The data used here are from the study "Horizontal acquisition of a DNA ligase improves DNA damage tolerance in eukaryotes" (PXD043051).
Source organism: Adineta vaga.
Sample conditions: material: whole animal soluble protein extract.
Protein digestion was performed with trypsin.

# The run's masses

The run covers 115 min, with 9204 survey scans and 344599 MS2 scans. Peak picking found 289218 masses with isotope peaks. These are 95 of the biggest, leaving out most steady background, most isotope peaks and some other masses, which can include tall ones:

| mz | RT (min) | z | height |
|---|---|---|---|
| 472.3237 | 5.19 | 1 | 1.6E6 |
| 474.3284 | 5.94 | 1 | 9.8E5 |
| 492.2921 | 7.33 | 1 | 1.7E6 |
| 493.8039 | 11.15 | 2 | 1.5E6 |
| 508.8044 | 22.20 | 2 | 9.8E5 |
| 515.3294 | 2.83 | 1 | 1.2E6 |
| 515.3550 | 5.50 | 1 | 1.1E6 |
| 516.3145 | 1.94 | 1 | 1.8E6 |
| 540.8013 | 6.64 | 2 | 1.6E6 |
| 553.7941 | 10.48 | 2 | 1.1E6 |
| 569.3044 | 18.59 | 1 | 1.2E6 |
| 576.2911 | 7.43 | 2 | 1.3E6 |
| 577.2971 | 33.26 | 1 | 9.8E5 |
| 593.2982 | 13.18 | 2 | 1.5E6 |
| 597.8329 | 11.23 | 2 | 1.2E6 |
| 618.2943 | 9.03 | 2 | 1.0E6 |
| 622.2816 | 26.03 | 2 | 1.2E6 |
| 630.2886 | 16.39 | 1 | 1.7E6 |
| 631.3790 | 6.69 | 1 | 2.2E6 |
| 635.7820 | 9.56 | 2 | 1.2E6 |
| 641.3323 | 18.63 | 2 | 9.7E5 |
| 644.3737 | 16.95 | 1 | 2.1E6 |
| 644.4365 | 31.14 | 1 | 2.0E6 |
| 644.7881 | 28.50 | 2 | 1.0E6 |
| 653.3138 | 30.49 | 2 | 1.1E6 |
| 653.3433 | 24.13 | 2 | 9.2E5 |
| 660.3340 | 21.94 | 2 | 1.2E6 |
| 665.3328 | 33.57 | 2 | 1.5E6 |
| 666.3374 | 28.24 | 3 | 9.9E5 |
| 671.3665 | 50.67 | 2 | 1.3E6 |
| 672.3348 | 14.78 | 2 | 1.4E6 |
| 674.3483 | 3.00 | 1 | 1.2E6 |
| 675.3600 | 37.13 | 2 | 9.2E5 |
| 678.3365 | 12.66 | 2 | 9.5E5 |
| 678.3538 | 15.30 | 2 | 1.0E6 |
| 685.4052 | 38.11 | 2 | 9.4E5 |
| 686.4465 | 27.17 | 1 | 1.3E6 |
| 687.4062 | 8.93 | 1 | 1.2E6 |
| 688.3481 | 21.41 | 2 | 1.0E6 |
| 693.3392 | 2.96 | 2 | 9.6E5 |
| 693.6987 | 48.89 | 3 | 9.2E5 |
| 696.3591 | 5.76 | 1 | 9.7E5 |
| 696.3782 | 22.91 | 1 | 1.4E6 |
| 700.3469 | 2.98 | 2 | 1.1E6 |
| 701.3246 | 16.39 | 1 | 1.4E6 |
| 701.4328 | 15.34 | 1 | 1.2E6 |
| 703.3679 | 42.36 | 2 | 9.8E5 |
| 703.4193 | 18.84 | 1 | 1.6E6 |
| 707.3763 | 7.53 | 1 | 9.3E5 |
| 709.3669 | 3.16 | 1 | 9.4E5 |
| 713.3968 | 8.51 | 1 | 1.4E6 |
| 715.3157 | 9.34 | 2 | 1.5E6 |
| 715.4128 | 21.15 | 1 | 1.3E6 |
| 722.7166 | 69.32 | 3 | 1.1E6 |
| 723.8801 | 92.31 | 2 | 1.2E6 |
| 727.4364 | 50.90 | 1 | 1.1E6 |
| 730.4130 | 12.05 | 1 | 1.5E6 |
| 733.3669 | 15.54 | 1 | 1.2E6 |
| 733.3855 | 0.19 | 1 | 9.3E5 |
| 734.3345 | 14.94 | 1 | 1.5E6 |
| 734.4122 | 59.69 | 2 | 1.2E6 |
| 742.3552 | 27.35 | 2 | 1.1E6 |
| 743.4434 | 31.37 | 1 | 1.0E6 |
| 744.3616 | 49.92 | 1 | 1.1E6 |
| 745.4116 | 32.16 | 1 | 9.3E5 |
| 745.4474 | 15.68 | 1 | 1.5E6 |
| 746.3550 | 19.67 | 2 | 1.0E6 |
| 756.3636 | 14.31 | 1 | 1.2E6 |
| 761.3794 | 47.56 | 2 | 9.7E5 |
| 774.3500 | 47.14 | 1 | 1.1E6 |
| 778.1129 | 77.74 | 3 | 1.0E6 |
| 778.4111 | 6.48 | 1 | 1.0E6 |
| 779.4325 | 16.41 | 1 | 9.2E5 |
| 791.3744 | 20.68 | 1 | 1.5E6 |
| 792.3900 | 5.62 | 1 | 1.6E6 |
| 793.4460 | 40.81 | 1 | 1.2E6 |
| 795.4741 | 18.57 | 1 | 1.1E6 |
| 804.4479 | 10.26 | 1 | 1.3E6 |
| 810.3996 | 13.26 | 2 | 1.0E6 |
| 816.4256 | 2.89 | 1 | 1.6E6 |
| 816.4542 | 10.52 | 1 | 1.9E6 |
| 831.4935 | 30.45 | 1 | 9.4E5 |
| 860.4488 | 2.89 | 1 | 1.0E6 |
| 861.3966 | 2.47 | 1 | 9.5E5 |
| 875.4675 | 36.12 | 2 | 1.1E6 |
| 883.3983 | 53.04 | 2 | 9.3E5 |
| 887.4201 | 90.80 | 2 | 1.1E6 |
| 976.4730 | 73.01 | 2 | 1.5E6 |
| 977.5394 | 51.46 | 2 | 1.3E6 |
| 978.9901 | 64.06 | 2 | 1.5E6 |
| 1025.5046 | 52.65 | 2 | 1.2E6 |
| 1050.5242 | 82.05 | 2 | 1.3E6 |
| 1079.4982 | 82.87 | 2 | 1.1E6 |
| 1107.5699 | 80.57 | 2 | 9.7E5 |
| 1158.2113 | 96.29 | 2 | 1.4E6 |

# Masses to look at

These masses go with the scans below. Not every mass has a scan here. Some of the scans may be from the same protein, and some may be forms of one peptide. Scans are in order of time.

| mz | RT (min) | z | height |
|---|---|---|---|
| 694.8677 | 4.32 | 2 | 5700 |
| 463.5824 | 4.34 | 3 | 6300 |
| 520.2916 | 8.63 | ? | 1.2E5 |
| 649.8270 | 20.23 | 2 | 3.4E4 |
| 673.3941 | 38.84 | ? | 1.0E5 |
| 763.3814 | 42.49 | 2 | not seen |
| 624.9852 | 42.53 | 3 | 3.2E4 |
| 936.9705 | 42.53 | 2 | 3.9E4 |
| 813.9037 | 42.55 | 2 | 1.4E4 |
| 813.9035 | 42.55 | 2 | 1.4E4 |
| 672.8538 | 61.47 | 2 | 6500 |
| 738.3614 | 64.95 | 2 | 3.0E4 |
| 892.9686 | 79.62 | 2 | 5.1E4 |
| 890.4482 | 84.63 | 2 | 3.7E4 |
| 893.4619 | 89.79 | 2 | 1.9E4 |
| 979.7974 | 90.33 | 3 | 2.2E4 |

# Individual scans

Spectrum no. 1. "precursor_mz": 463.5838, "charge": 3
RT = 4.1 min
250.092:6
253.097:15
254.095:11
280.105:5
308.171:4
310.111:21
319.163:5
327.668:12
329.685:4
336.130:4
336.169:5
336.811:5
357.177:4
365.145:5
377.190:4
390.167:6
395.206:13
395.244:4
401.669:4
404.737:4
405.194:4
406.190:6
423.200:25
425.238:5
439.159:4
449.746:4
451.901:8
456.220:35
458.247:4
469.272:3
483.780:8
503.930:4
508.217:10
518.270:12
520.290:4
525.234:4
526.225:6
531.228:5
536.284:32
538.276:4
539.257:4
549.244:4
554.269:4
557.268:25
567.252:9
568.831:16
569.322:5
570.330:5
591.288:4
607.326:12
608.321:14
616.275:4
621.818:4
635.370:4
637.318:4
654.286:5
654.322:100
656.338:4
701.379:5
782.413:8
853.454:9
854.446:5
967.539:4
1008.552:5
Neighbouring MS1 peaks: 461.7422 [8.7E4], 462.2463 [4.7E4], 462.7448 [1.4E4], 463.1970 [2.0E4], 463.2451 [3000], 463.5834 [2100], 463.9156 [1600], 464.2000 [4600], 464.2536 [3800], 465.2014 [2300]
Best hit: DHGLLAKPTHGDK
Est. probability: 99%
Annotation: 253.097 b2, 308.171 int(HGL), 310.111 b3, 319.163 y3, 327.668 y6²⁺, 336.169 int(PTH), 395.206 a4, 405.194 b4-H2O, 423.200 b4, 425.238 y12³⁺, 456.220 y4, 458.247 b9-H2O²⁺, 483.780 y9²⁺, 508.217 int(PTHGD), 518.270 b5-H2O, 536.284 b5, 539.257 y5-H2O, 557.268 y5, 568.831 y11²⁺, 607.326 b6, 621.818 b12²⁺, 654.322 y6, 782.413 y7, 853.454 y8

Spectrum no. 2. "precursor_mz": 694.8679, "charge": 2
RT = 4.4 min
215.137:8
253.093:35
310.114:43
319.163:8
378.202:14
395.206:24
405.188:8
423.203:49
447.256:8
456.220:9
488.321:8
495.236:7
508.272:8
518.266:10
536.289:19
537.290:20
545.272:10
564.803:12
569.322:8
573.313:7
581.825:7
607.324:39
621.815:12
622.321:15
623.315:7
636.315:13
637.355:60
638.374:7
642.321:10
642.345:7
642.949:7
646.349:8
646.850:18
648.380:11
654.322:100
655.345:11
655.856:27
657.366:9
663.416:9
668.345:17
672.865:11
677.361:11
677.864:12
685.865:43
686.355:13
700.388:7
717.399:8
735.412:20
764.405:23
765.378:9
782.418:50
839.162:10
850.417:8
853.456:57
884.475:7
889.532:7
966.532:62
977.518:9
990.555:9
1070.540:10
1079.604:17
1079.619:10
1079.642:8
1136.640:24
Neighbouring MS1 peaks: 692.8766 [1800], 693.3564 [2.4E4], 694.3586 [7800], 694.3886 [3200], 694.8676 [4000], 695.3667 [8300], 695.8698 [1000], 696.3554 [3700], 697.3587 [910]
Same neutral mass as scan 1, in a different charge state and at about the same time. Shared peaks include scan 1's b5, b6, b12²⁺, y3, y4, y6, y7 and y8.
Best hit: DHGLLAKPTHGDK
Est. probability: 99%
Annotation: 253.093 b2, 310.114 b3, 319.163 y3, 395.206 a4, 405.188 b4-H2O, 423.203 b4, 456.220 y4, 518.266 b5-H2O, 536.289 b5, 607.324 b6, 621.815 b12²⁺, 622.321 b12²⁺ isotope, 636.315 y6-H2O, 637.355 y12²⁺, 654.322 y6, 685.865 parent-H2O²⁺, 686.355 parent-NH3²⁺, 717.399 b7-H2O, 735.412 b7, 764.405 y7-H2O, 765.378 y7-NH3, 782.418 y7, 853.456 y8, 966.532 y9, 1079.619 y10, 1136.640 y11

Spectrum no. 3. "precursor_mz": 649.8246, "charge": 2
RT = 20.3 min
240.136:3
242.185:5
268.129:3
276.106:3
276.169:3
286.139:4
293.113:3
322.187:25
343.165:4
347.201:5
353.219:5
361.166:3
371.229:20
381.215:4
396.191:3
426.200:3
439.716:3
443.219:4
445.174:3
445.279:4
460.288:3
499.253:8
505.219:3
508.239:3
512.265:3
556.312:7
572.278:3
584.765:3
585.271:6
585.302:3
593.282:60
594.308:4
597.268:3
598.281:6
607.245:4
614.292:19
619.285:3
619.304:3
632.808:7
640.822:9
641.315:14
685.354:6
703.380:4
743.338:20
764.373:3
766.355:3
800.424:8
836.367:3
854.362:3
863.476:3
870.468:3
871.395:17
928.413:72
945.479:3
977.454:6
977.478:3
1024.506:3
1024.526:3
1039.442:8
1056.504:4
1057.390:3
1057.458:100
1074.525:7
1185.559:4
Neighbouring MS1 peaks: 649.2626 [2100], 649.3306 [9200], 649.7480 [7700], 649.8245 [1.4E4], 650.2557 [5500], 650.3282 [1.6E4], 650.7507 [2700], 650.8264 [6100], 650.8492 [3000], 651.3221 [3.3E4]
Best hit: LKEGQEYEFR
Est. probability: 75%
Runners-up: other [25%]
Annotation: 242.185 b2, 293.113 int(EY), 322.187 y2, 353.219 b3-H2O, 371.229 b3, 556.312 b5, 584.765 y9-NH3²⁺, 593.282 y9²⁺, 597.268 y4-NH3, 614.292 y4, 640.822 parent-H2O²⁺, 641.315 parent-NH3²⁺, 685.354 b6, 743.338 y5, 854.362 y6-NH3, 871.395 y6, 928.413 y7, 977.454 b8, 1039.442 y8-H2O, 1057.458 y8, 1185.559 y9

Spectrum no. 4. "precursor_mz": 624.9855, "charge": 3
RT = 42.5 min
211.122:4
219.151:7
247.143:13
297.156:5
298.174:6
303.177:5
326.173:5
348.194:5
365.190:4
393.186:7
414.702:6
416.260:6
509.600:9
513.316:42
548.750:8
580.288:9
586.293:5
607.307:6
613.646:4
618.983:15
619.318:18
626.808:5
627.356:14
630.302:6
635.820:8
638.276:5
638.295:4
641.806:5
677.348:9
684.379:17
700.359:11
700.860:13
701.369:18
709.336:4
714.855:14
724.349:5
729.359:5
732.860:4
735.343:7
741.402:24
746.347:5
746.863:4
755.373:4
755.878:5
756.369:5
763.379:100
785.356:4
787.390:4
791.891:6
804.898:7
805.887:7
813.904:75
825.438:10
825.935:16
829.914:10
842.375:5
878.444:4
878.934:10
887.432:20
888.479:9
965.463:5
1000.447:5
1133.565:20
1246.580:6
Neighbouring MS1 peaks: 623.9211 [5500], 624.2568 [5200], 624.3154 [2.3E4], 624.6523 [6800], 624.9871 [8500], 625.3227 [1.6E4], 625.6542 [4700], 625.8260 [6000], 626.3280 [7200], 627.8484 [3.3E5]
Best hit: VFTPGTHGSTFGGNPLGAR
Est. probability: 99%
Annotation: 219.151 a2, 247.143 b2, 303.177 y3, 348.194 b3, 393.186 int(PGTH), 416.260 y4, 513.316 y5, 618.983 parent-H2O³⁺, 619.318 parent-NH3³⁺, 626.808 y13-H2O²⁺, 627.356 y6, 635.820 y13²⁺, 677.348 y14-H2O²⁺, 684.379 y7, 714.855 y15²⁺, 741.402 y8, 763.379 y16²⁺, 804.898 y17-H2O²⁺, 805.887 b17-NH3²⁺, 813.904 y17²⁺, 878.444 y18-H2O²⁺, 878.934 y18-NH3²⁺, 887.432 y18²⁺, 888.479 y9, 1133.565 y12, 1246.580 b13

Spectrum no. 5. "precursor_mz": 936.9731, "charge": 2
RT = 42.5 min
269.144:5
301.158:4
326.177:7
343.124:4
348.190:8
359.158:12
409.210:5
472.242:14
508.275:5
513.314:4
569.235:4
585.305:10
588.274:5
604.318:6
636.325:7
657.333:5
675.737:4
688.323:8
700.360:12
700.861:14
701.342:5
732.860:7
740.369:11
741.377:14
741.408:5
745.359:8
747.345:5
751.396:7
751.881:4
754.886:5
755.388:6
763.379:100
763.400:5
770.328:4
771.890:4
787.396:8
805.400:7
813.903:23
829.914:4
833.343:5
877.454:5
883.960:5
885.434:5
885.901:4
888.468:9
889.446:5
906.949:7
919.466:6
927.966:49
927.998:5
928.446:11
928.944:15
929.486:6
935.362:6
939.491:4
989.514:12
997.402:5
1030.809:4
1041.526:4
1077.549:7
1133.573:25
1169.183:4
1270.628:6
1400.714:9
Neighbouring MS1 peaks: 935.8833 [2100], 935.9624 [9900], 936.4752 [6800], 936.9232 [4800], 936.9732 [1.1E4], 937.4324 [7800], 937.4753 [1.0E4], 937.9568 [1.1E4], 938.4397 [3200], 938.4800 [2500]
The same neutral mass as scan 4, in a different charge state and at about the same time. The peaks in common include that scan's b3, y5, y9, y12, y16²⁺ and y17²⁺.
Best hit: VFTPGTHGSTFGGNPLGAR
Est. probability: 90%
Annotation: 348.190 b3, 513.314 y5, 585.305 b6-H2O, 740.369 b7, 763.379 y16²⁺, 813.903 y17²⁺, 888.468 y9, 927.966 parent-H2O²⁺, 989.514 y10, 1133.573 y12, 1270.628 y13

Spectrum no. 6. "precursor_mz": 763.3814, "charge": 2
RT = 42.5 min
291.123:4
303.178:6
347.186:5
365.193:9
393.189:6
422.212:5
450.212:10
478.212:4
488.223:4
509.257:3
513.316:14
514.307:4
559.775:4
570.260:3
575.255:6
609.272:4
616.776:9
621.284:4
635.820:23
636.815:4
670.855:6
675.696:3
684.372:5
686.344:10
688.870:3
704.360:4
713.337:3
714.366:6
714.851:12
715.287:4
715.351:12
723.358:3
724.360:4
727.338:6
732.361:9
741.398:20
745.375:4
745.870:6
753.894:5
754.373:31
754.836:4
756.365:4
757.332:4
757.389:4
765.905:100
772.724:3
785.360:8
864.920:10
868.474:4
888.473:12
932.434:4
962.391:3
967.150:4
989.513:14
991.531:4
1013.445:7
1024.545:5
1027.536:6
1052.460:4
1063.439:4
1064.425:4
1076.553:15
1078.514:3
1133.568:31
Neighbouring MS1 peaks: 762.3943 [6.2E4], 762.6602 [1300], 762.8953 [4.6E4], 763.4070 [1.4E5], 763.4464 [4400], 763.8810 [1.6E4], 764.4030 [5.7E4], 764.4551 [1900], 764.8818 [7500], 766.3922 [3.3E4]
Against scan 5, this peptide measures about 347.18 Da lighter. Recurring here: scan 5's y5, y9, y10 and y12. Moved by the same mass: scan 5's b7 to 393.189 (b4 here).
Best hit: PGTHGSTFGGNPLGAR
Est. probability: 99%
Annotation: 303.178 y3, 365.193 a4, 393.189 b4, 450.212 b5, 513.316 y5, 635.820 y13²⁺, 684.372 y7, 686.344 y14²⁺, 714.851 y15²⁺, 715.351 y15²⁺ isotope, 741.398 y8, 754.373 parent-H2O²⁺, 785.360 b8, 888.473 y9, 989.513 y10, 1013.445 b11, 1076.553 y11, 1133.568 y12

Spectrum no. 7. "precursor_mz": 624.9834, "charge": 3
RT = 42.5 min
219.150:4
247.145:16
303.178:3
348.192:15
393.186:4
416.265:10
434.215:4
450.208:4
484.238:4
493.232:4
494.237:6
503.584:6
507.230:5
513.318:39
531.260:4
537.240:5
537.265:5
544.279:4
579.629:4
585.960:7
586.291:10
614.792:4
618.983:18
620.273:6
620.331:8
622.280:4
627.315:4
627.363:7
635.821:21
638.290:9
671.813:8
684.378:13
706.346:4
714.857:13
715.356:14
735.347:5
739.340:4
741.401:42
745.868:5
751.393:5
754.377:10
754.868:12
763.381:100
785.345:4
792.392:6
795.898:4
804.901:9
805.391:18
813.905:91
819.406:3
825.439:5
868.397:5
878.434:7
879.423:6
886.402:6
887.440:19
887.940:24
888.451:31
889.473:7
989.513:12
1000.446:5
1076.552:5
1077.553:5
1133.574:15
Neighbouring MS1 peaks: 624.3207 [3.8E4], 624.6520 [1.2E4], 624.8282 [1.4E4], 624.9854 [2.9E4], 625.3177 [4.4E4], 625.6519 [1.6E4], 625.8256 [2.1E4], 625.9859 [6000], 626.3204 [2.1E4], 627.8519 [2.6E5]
The same neutral mass as scan 5, at another charge and at about the same time. Shared peaks include scan 5's b3, y5, y10, y12, y16²⁺ and y17²⁺.
Best hit: VFTPGTHGSTFGGNPLGAR
Est. probability: 99%
Annotation: 219.150 a2, 247.145 b2, 303.178 y3, 348.192 b3, 393.186 int(PGTH), 416.265 y4, 450.208 int(PGTHG), 484.238 b10-H2O²⁺, 513.318 y5, 537.240 int(PGTHGS), 614.792 b13-H2O²⁺, 618.983 parent-H2O³⁺, 627.315 y13-NH3²⁺, 627.363 y6, 635.821 y13²⁺, 671.813 b14-H2O²⁺, 684.378 y7, 706.346 y15-NH3²⁺, 714.857 y15²⁺, 715.356 y15²⁺ isotope, 741.401 y8, 754.377 y16-H2O²⁺, 754.868 y16-NH3²⁺, 763.381 y16²⁺, 804.901 y17-H2O²⁺, 805.391 b17-H2O²⁺, 813.905 y17²⁺, 878.434 y18-H2O²⁺, 887.440 y18²⁺, 887.940 y18²⁺ isotope, 989.513 y10, 1076.552 y11, 1077.553 y11 isotope, 1133.574 y12

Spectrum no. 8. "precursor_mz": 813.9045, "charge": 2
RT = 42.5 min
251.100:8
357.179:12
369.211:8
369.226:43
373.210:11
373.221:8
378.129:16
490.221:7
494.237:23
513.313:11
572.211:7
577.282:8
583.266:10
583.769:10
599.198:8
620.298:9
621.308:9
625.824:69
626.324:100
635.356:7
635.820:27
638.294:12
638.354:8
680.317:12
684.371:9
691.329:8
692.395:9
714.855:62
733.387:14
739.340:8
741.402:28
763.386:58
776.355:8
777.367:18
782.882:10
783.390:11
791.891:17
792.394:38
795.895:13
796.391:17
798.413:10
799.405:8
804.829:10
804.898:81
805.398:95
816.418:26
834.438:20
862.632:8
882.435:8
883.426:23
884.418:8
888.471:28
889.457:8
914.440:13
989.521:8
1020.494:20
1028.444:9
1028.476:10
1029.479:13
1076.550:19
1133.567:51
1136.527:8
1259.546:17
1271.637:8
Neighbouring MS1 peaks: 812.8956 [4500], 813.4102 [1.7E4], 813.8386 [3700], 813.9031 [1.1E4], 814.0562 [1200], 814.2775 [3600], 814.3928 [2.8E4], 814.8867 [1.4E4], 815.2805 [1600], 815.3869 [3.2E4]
Relative to scan 6, the neutral mass is about 101.05 Da heavier. Recurring here: scan 6's y5, y8, y9, y10, y11, y12, y13²⁺ and y15²⁺. Shifted by that mass: that scan's b4 to 494.237 (b5 here).
Best hit: TPGTHGSTFGGNPLGAR
Est. probability: 99%
Annotation: 357.179 b4, 494.237 b5, 513.313 y5, 635.820 y13²⁺, 638.294 b7, 691.329 b15²⁺, 714.855 y15²⁺, 739.340 b8, 741.402 y8, 763.386 y16²⁺, 804.898 parent-H2O²⁺, 805.398 parent-NH3²⁺, 888.471 y9, 989.521 y10, 1076.550 y11, 1133.567 y12

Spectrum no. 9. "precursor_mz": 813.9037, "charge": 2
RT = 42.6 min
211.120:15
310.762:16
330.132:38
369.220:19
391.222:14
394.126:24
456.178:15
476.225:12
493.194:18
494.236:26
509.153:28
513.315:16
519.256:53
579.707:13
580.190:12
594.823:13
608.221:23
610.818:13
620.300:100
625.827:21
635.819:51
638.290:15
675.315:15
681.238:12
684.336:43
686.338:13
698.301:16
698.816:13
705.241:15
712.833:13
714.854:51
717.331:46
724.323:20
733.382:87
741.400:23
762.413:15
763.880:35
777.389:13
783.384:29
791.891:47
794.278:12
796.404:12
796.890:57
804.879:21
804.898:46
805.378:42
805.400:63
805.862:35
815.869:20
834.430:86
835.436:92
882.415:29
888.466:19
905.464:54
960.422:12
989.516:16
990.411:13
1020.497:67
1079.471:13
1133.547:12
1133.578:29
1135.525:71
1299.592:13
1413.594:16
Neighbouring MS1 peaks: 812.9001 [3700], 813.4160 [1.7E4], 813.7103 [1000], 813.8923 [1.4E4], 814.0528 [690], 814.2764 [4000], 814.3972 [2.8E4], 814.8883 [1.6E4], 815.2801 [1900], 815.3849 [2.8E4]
The same precursor as scan 8 and at about the same time. The peaks in common include scan 8's b7, y5, y8, y9, y10, y12, y13²⁺ and y15²⁺.
Best hit: TPGTHGSTFGGNPLGAR
Est. probability: 99%
Annotation: 476.225 b5-H2O, 494.236 b5, 513.315 y5, 635.819 y13²⁺, 638.290 b7, 686.338 y14²⁺, 714.854 y15²⁺, 741.400 y8, 804.898 parent-H2O²⁺, 805.400 parent-H2O²⁺ isotope, 888.466 y9, 989.516 y10, 1133.578 y12

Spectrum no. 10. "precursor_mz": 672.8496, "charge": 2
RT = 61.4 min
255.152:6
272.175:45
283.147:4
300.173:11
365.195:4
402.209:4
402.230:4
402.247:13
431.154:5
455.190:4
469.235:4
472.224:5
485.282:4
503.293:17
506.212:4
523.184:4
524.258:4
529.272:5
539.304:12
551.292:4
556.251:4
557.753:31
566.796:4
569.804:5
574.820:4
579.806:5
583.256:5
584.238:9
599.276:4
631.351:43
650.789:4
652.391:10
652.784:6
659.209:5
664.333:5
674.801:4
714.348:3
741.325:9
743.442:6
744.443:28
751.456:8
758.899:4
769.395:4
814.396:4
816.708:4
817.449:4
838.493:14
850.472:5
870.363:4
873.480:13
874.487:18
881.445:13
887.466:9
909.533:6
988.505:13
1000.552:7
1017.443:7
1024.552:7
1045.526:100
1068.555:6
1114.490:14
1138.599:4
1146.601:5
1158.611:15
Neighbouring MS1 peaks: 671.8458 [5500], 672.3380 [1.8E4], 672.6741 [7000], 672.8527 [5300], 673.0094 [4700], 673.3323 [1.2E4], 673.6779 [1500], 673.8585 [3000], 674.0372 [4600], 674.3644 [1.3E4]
Best hit: WIGDEIQTGLGR
Est. probability: 99%
Annotation: 272.175 a2, 300.173 b2, 402.247 y4, 472.224 b4, 485.282 y5-H2O, 503.293 y5, 579.806 y11²⁺, 583.256 b5-H2O, 631.351 y6, 664.333 parent-NH3²⁺, 714.348 b6, 744.443 y7, 873.480 y8, 988.505 y9, 1045.526 y10, 1158.611 y11

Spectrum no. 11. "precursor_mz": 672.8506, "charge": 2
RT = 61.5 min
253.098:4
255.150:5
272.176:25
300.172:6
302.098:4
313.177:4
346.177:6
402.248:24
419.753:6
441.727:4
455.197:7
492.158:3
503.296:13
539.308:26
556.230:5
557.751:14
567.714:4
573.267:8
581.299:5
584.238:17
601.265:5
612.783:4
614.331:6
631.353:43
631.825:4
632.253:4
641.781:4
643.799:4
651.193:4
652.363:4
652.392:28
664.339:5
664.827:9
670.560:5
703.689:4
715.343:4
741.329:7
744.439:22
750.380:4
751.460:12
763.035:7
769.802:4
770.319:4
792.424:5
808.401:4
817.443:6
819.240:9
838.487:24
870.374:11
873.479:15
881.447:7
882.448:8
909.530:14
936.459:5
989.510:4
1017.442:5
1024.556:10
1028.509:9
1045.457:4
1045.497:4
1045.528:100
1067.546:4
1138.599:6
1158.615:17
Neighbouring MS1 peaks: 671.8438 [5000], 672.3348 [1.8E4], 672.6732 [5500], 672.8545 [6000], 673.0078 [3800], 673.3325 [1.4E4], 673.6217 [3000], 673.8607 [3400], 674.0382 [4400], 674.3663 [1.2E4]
The same precursor as scan 10 and at about the same time. Shared peaks include scan 10's b2, y4, y5, y6, y7, y8, y10 and y11.
Best hit: WIGDEIQTGLGR
Est. probability: 99%
Annotation: 272.176 a2, 300.172 b2, 302.098 int(GDE), 402.248 y4, 503.296 y5, 573.267 a5, 601.265 b5, 614.331 y6-NH3, 631.353 y6, 664.339 parent-NH3²⁺, 744.439 y7, 873.479 y8, 1028.509 y10-NH3, 1045.528 y10, 1158.615 y11

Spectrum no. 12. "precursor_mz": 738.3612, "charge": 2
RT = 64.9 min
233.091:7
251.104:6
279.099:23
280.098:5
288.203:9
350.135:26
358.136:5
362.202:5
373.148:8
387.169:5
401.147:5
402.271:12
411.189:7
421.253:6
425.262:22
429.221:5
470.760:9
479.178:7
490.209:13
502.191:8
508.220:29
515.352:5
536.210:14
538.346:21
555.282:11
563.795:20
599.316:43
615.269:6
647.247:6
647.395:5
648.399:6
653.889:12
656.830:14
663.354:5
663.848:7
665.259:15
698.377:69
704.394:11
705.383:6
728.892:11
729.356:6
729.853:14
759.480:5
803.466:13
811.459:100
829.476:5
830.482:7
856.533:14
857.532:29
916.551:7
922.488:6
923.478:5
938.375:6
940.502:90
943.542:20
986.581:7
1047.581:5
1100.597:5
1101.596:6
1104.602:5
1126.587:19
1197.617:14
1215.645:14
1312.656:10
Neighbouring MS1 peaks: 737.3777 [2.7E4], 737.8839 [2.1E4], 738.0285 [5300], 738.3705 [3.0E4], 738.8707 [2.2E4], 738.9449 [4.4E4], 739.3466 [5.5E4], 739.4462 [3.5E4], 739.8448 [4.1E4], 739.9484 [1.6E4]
Best hit: YDAWELC(cam)LHLR
Est. probability: 99%
Annotation: 251.104 a2, 279.099 b2, 288.203 y2, 350.135 b3, 373.148 int(DAW), 387.169 int(AWE), 425.262 y3, 470.760 y7²⁺, 502.191 int(DAWE), 508.220 a4, 536.210 b4, 538.346 y4, 555.282 y8-NH3²⁺, 563.795 y8²⁺, 599.316 y9²⁺, 647.247 b5-H2O, 656.830 y10²⁺, 665.259 b5, 698.377 y5, 729.356 parent-H2O²⁺, 729.853 parent-NH3²⁺, 811.459 y6, 922.488 y7-H2O, 923.478 y7-NH3, 938.375 b7, 940.502 y7, 1126.587 y8, 1197.617 y9, 1312.656 y10

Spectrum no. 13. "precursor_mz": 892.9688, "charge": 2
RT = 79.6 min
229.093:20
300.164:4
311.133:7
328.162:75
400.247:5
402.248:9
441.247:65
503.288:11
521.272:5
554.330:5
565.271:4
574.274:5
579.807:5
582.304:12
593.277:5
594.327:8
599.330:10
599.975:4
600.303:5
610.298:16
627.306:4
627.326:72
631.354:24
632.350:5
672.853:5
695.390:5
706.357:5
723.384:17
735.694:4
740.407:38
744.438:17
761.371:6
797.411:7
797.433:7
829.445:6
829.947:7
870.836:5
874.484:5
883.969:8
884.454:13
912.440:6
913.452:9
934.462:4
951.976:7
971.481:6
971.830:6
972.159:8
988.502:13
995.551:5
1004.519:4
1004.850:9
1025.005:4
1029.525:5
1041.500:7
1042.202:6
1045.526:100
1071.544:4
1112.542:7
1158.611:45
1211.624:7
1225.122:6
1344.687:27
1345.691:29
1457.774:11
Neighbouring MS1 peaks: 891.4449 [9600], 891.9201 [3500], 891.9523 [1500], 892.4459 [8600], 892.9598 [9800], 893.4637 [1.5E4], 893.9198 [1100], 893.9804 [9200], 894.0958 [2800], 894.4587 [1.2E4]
Relative to scan 11, the neutral mass is about 440.24 Da heavier. Shared peaks include that scan's y4, y5, y6, y7, y10 and y11. Shifted by that mass: that scan's b2 to 740.407 (b6 here), b5 to 1041.500 (b9 here).
Best hit: NNVLWIGDEIQTGLGR
Est. probability: 99%
Annotation: 229.093 b2, 300.164 a3, 311.133 b3-NH3, 328.162 b3, 402.248 y4, 441.247 b4, 503.288 y5, 579.807 y11²⁺, 599.330 a5, 610.298 b5-NH3, 627.326 b5, 631.354 y6, 672.853 y12²⁺, 723.384 b6-NH3, 740.407 b6, 744.438 y7, 797.433 b7, 883.969 parent-H2O²⁺, 884.454 parent-NH3²⁺, 912.440 b8, 971.481 y9-NH3, 988.502 y9, 1041.500 b9, 1045.526 y10, 1158.611 y11, 1344.687 y12, 1345.691 y12 isotope, 1457.774 y13

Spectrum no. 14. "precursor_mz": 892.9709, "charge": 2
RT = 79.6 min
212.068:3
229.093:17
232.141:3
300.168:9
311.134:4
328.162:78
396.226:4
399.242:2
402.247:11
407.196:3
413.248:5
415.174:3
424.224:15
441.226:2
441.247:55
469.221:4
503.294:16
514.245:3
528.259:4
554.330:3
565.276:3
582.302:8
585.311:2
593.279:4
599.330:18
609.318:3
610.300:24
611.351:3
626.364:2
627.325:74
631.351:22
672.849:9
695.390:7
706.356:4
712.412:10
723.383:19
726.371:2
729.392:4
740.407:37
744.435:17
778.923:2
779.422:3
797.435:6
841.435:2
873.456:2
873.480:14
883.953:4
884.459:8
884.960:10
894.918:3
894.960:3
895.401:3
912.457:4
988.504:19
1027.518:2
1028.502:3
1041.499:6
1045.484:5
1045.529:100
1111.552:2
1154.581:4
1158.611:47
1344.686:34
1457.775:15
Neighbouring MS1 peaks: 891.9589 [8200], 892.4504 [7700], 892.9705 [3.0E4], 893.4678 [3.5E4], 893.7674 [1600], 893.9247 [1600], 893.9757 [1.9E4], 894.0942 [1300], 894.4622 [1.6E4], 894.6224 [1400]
The same precursor as scan 13 and at about the same time. Shared peaks include that scan's y6, y7, y9, y10, y11, y12, y12²⁺ and y13.
Best hit: NNVLWIGDEIQTGLGR
Est. probability: 99%
Annotation: 212.068 b2-NH3, 229.093 b2, 232.141 y2, 300.168 a3, 311.134 b3-NH3, 328.162 b3, 399.242 int(VLW), 402.247 y4, 413.248 a4, 424.224 b4-NH3, 441.247 b4, 503.294 y5, 599.330 a5, 609.318 b5-H2O, 610.300 b5-NH3, 627.325 b5, 631.351 y6, 672.849 y12²⁺, 712.412 a6, 723.383 b6-NH3, 729.392 y13²⁺, 740.407 b6, 744.435 y7, 778.923 y14²⁺, 779.422 b7-H2O, 797.435 b7, 873.480 y8, 884.459 parent-NH3²⁺, 884.960 parent-NH3²⁺ isotope, 912.457 b8, 988.504 y9, 1027.518 y10-H2O, 1028.502 y10-NH3, 1041.499 b9, 1045.529 y10, 1154.581 b10, 1158.611 y11, 1344.686 y12, 1457.775 y13

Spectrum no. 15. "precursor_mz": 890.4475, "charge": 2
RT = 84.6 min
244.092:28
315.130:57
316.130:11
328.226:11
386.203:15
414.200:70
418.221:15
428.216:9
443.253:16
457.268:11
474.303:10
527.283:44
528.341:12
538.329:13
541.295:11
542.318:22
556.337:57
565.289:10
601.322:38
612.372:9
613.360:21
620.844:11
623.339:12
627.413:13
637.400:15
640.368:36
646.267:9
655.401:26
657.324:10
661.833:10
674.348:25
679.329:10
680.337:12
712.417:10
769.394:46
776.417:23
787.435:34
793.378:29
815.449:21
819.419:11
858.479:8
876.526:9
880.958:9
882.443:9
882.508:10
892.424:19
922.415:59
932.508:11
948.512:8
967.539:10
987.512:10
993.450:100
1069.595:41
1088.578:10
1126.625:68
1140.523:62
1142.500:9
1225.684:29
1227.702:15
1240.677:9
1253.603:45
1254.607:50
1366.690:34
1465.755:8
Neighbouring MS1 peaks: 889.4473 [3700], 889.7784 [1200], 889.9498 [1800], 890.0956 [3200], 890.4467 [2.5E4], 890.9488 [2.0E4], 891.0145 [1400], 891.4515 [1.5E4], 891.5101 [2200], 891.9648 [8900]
Best hit: not identified

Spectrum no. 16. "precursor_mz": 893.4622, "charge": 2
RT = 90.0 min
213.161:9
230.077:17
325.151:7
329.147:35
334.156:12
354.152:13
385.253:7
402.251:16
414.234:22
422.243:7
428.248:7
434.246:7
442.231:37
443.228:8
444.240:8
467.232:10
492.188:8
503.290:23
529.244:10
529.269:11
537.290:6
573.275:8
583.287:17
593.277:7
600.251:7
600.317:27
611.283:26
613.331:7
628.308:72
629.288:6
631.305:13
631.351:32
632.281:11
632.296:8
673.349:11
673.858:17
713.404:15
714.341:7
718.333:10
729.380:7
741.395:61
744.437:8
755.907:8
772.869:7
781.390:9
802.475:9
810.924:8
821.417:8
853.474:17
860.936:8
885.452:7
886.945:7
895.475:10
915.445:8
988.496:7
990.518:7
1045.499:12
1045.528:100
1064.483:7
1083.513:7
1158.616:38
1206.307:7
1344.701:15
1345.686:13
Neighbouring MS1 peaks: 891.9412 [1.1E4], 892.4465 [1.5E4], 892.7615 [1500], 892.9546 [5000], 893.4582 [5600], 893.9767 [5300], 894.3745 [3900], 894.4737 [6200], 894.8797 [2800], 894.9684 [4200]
Compared with scan 14, this peptide measures about 0.98 Da heavier. Recurring here: that scan's y5, y6, y7, y9, y10, y11, y12 and y13²⁺. Shifted by that mass: scan 14's b2 to 230.077, b3 to 329.147, b4 to 442.231, b5 to 628.308, b6 to 741.395.
Best hit: NN(deam)VLWIGDEIQTGLGR
Est. probability: 75%
Runners-up: N(deam)NVLWIGDEIQTGLGR [20%]
Positional isomers that this scan does not fully resolve.
Annotation (first sequence): 213.161 int(VL), 230.077 b2, 329.147 b3, 402.251 y4, 414.234 a4, 442.231 b4, 503.290 y5, 600.317 a5, 611.283 b5-NH3, 613.331 y6-H2O, 628.308 b5, 631.351 y6, 713.404 a6, 729.380 y13²⁺, 741.395 b6, 744.437 y7, 781.390 b7-NH3, 988.496 y9, 1045.528 y10, 1158.616 y11, 1344.701 y12

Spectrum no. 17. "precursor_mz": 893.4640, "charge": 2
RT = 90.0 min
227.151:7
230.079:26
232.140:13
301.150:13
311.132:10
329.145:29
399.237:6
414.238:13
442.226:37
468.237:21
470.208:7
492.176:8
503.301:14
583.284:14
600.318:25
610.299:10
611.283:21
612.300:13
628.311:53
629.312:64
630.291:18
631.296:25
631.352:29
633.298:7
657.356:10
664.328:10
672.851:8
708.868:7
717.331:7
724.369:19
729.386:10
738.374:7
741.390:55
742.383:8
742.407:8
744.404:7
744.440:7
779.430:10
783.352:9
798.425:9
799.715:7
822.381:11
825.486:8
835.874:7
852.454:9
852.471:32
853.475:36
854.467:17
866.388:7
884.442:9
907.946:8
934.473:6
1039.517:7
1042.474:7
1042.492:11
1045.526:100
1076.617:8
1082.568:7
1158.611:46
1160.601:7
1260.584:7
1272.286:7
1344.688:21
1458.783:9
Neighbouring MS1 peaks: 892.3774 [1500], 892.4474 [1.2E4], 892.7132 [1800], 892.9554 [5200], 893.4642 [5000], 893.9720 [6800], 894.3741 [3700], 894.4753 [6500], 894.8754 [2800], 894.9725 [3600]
Relative to scan 14, this peptide measures about 0.99 Da heavier. Recurring here: scan 14's y5, y6, y7, y10, y11, y12, y12²⁺ and y13²⁺. Moved by the same mass: that scan's b2 to 230.079, b3 to 329.145, b4 to 442.226, b5 to 628.311, b6 to 741.390.
Best hit: NN(deam)VLWIGDEIQTGLGR
Est. probability: 75%
Runners-up: N(deam)NVLWIGDEIQTGLGR [20%]
Positional isomers that this scan does not fully resolve.
Annotation (first sequence): 230.079 b2, 232.140 y2, 301.150 a3, 311.132 b3-H2O, 329.145 b3, 399.237 int(VLW), 414.238 a4, 442.226 b4, 503.301 y5, 600.318 a5, 610.299 b5-H2O, 611.283 b5-NH3, 628.311 b5, 631.352 y6, 664.328 y12-NH3²⁺, 672.851 y12²⁺, 724.369 b6-NH3, 729.386 y13²⁺, 741.390 b6, 744.440 y7, 798.425 b7, 884.442 parent-H2O²⁺, 1042.492 b9, 1045.526 y10, 1158.611 y11, 1344.688 y12

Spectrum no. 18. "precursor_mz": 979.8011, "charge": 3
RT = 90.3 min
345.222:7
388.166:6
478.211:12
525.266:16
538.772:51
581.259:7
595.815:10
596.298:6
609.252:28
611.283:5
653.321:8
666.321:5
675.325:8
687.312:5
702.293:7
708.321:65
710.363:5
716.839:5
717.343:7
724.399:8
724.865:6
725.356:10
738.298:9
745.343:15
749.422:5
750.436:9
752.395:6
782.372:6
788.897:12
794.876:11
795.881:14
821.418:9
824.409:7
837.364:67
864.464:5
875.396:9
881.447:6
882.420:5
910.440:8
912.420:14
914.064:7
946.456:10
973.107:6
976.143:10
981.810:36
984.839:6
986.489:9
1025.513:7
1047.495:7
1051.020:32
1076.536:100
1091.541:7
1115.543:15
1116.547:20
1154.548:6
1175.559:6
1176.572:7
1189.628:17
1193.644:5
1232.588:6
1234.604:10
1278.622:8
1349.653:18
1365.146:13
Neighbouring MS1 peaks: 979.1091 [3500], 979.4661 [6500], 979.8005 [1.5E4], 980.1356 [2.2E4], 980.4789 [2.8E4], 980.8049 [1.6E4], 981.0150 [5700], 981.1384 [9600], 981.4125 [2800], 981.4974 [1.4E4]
Best hit: VC(cam)AFMVEPIQGEAGVC(pam)VPDDGYLAGIR
Est. probability: 75%
Runners-up: other [25%]
Annotation: 345.222 y3, 478.211 b4, 525.266 int(PIQGE), 538.772 y10²⁺, 581.259 a5, 609.252 b5, 666.321 y12-H2O²⁺, 675.325 y12²⁺, 708.321 b6, 724.865 y13²⁺, 749.422 y7, 788.897 y15²⁺, 837.364 b7, 864.464 y8, 1047.495 b9, 1051.020 y20²⁺, 1076.536 y10, 1115.543 y21²⁺, 1175.559 b10, 1176.572 b10 isotope, 1232.588 b11, 1349.653 y12

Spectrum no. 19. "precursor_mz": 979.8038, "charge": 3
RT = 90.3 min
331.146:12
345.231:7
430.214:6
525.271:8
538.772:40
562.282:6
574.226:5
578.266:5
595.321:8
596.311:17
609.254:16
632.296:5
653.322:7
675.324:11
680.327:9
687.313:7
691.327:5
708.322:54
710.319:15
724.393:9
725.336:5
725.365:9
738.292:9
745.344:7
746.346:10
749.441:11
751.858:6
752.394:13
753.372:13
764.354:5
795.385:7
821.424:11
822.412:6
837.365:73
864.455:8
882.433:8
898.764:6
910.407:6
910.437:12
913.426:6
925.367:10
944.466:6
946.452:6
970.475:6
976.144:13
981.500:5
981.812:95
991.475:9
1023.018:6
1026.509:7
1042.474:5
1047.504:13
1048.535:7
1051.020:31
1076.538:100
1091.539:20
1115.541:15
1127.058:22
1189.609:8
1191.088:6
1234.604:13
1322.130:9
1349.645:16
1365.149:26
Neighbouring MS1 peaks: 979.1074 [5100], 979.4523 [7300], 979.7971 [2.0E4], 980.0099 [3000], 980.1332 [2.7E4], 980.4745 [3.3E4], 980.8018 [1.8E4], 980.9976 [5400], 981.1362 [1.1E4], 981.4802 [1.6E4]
Best hit: VC(cam)AFMVEPIQGEAGVC(pam)VPDDGYLAGIR
Est. probability: 40%
Runners-up: other [60%]
Annotation: 331.146 b3, 345.231 y3, 430.214 int(GVC(pam)V), 525.271 int(PIQGE), 538.772 y10²⁺, 609.254 b5, 675.324 y12²⁺, 680.327 a6, 708.322 b6, 749.441 y7, 753.372 y14²⁺, 837.365 b7, 864.455 y8, 1047.504 b9, 1051.020 y20²⁺, 1076.538 y10, 1115.541 y21²⁺, 1349.645 y12

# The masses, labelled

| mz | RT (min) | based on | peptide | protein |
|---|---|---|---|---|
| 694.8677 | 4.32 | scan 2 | DHGLLAKPTHGDK | Ornithine aminotransferase (A0A814YRR3) |
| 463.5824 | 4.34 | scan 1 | DHGLLAKPTHGDK | Ornithine aminotransferase (A0A814YRR3) |
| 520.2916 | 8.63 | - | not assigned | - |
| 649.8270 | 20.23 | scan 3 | LKEGQEYEFR (uncertain) | - |
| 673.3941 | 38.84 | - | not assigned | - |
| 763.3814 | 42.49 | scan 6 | PGTHGSTFGGNPLGAR | Ornithine aminotransferase (A0A814YRR3) |
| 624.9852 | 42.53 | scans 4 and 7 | VFTPGTHGSTFGGNPLGAR | Ornithine aminotransferase (A0A814YRR3) |
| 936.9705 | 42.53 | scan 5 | VFTPGTHGSTFGGNPLGAR | Ornithine aminotransferase (A0A814YRR3) |
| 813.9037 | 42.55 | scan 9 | TPGTHGSTFGGNPLGAR | Ornithine aminotransferase (A0A814YRR3) |
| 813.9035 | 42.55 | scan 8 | TPGTHGSTFGGNPLGAR | Ornithine aminotransferase (A0A814YRR3) |
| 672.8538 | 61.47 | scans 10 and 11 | WIGDEIQTGLGR | Ornithine aminotransferase (A0A814YRR3) |
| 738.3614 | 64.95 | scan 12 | YDAWELC(cam)LHLR | Ornithine aminotransferase (A0A814YRR3) |
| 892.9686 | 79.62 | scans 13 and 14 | NNVLWIGDEIQTGLGR | Ornithine aminotransferase (A0A814YRR3) |
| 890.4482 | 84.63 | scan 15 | not assigned | - |
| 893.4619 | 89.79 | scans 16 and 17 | NN(deam)VLWIGDEIQTGLGR (site uncertain) | Ornithine aminotransferase (A0A814YRR3) |
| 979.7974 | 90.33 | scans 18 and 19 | VC(cam)AFMVEPIQGEAGVC(pam)VPDDGYLAGIR (uncertain) | Ornithine aminotransferase (A0A814YRR3), if the peptide is right |

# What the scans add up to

- Scans 1, 2, 4, 5, 6, 7, 8, 9, 10, 11, 12, 13, 14, 16 and 17: 7 peptides of Ornithine aminotransferase (EDS130_LOCUS27090, A0A814YRR3, Adineta ricciae). These scans cover residues 260-275, 317-335 and 390-413 of its 442 residues. Scans 18 and 19 may belong here too.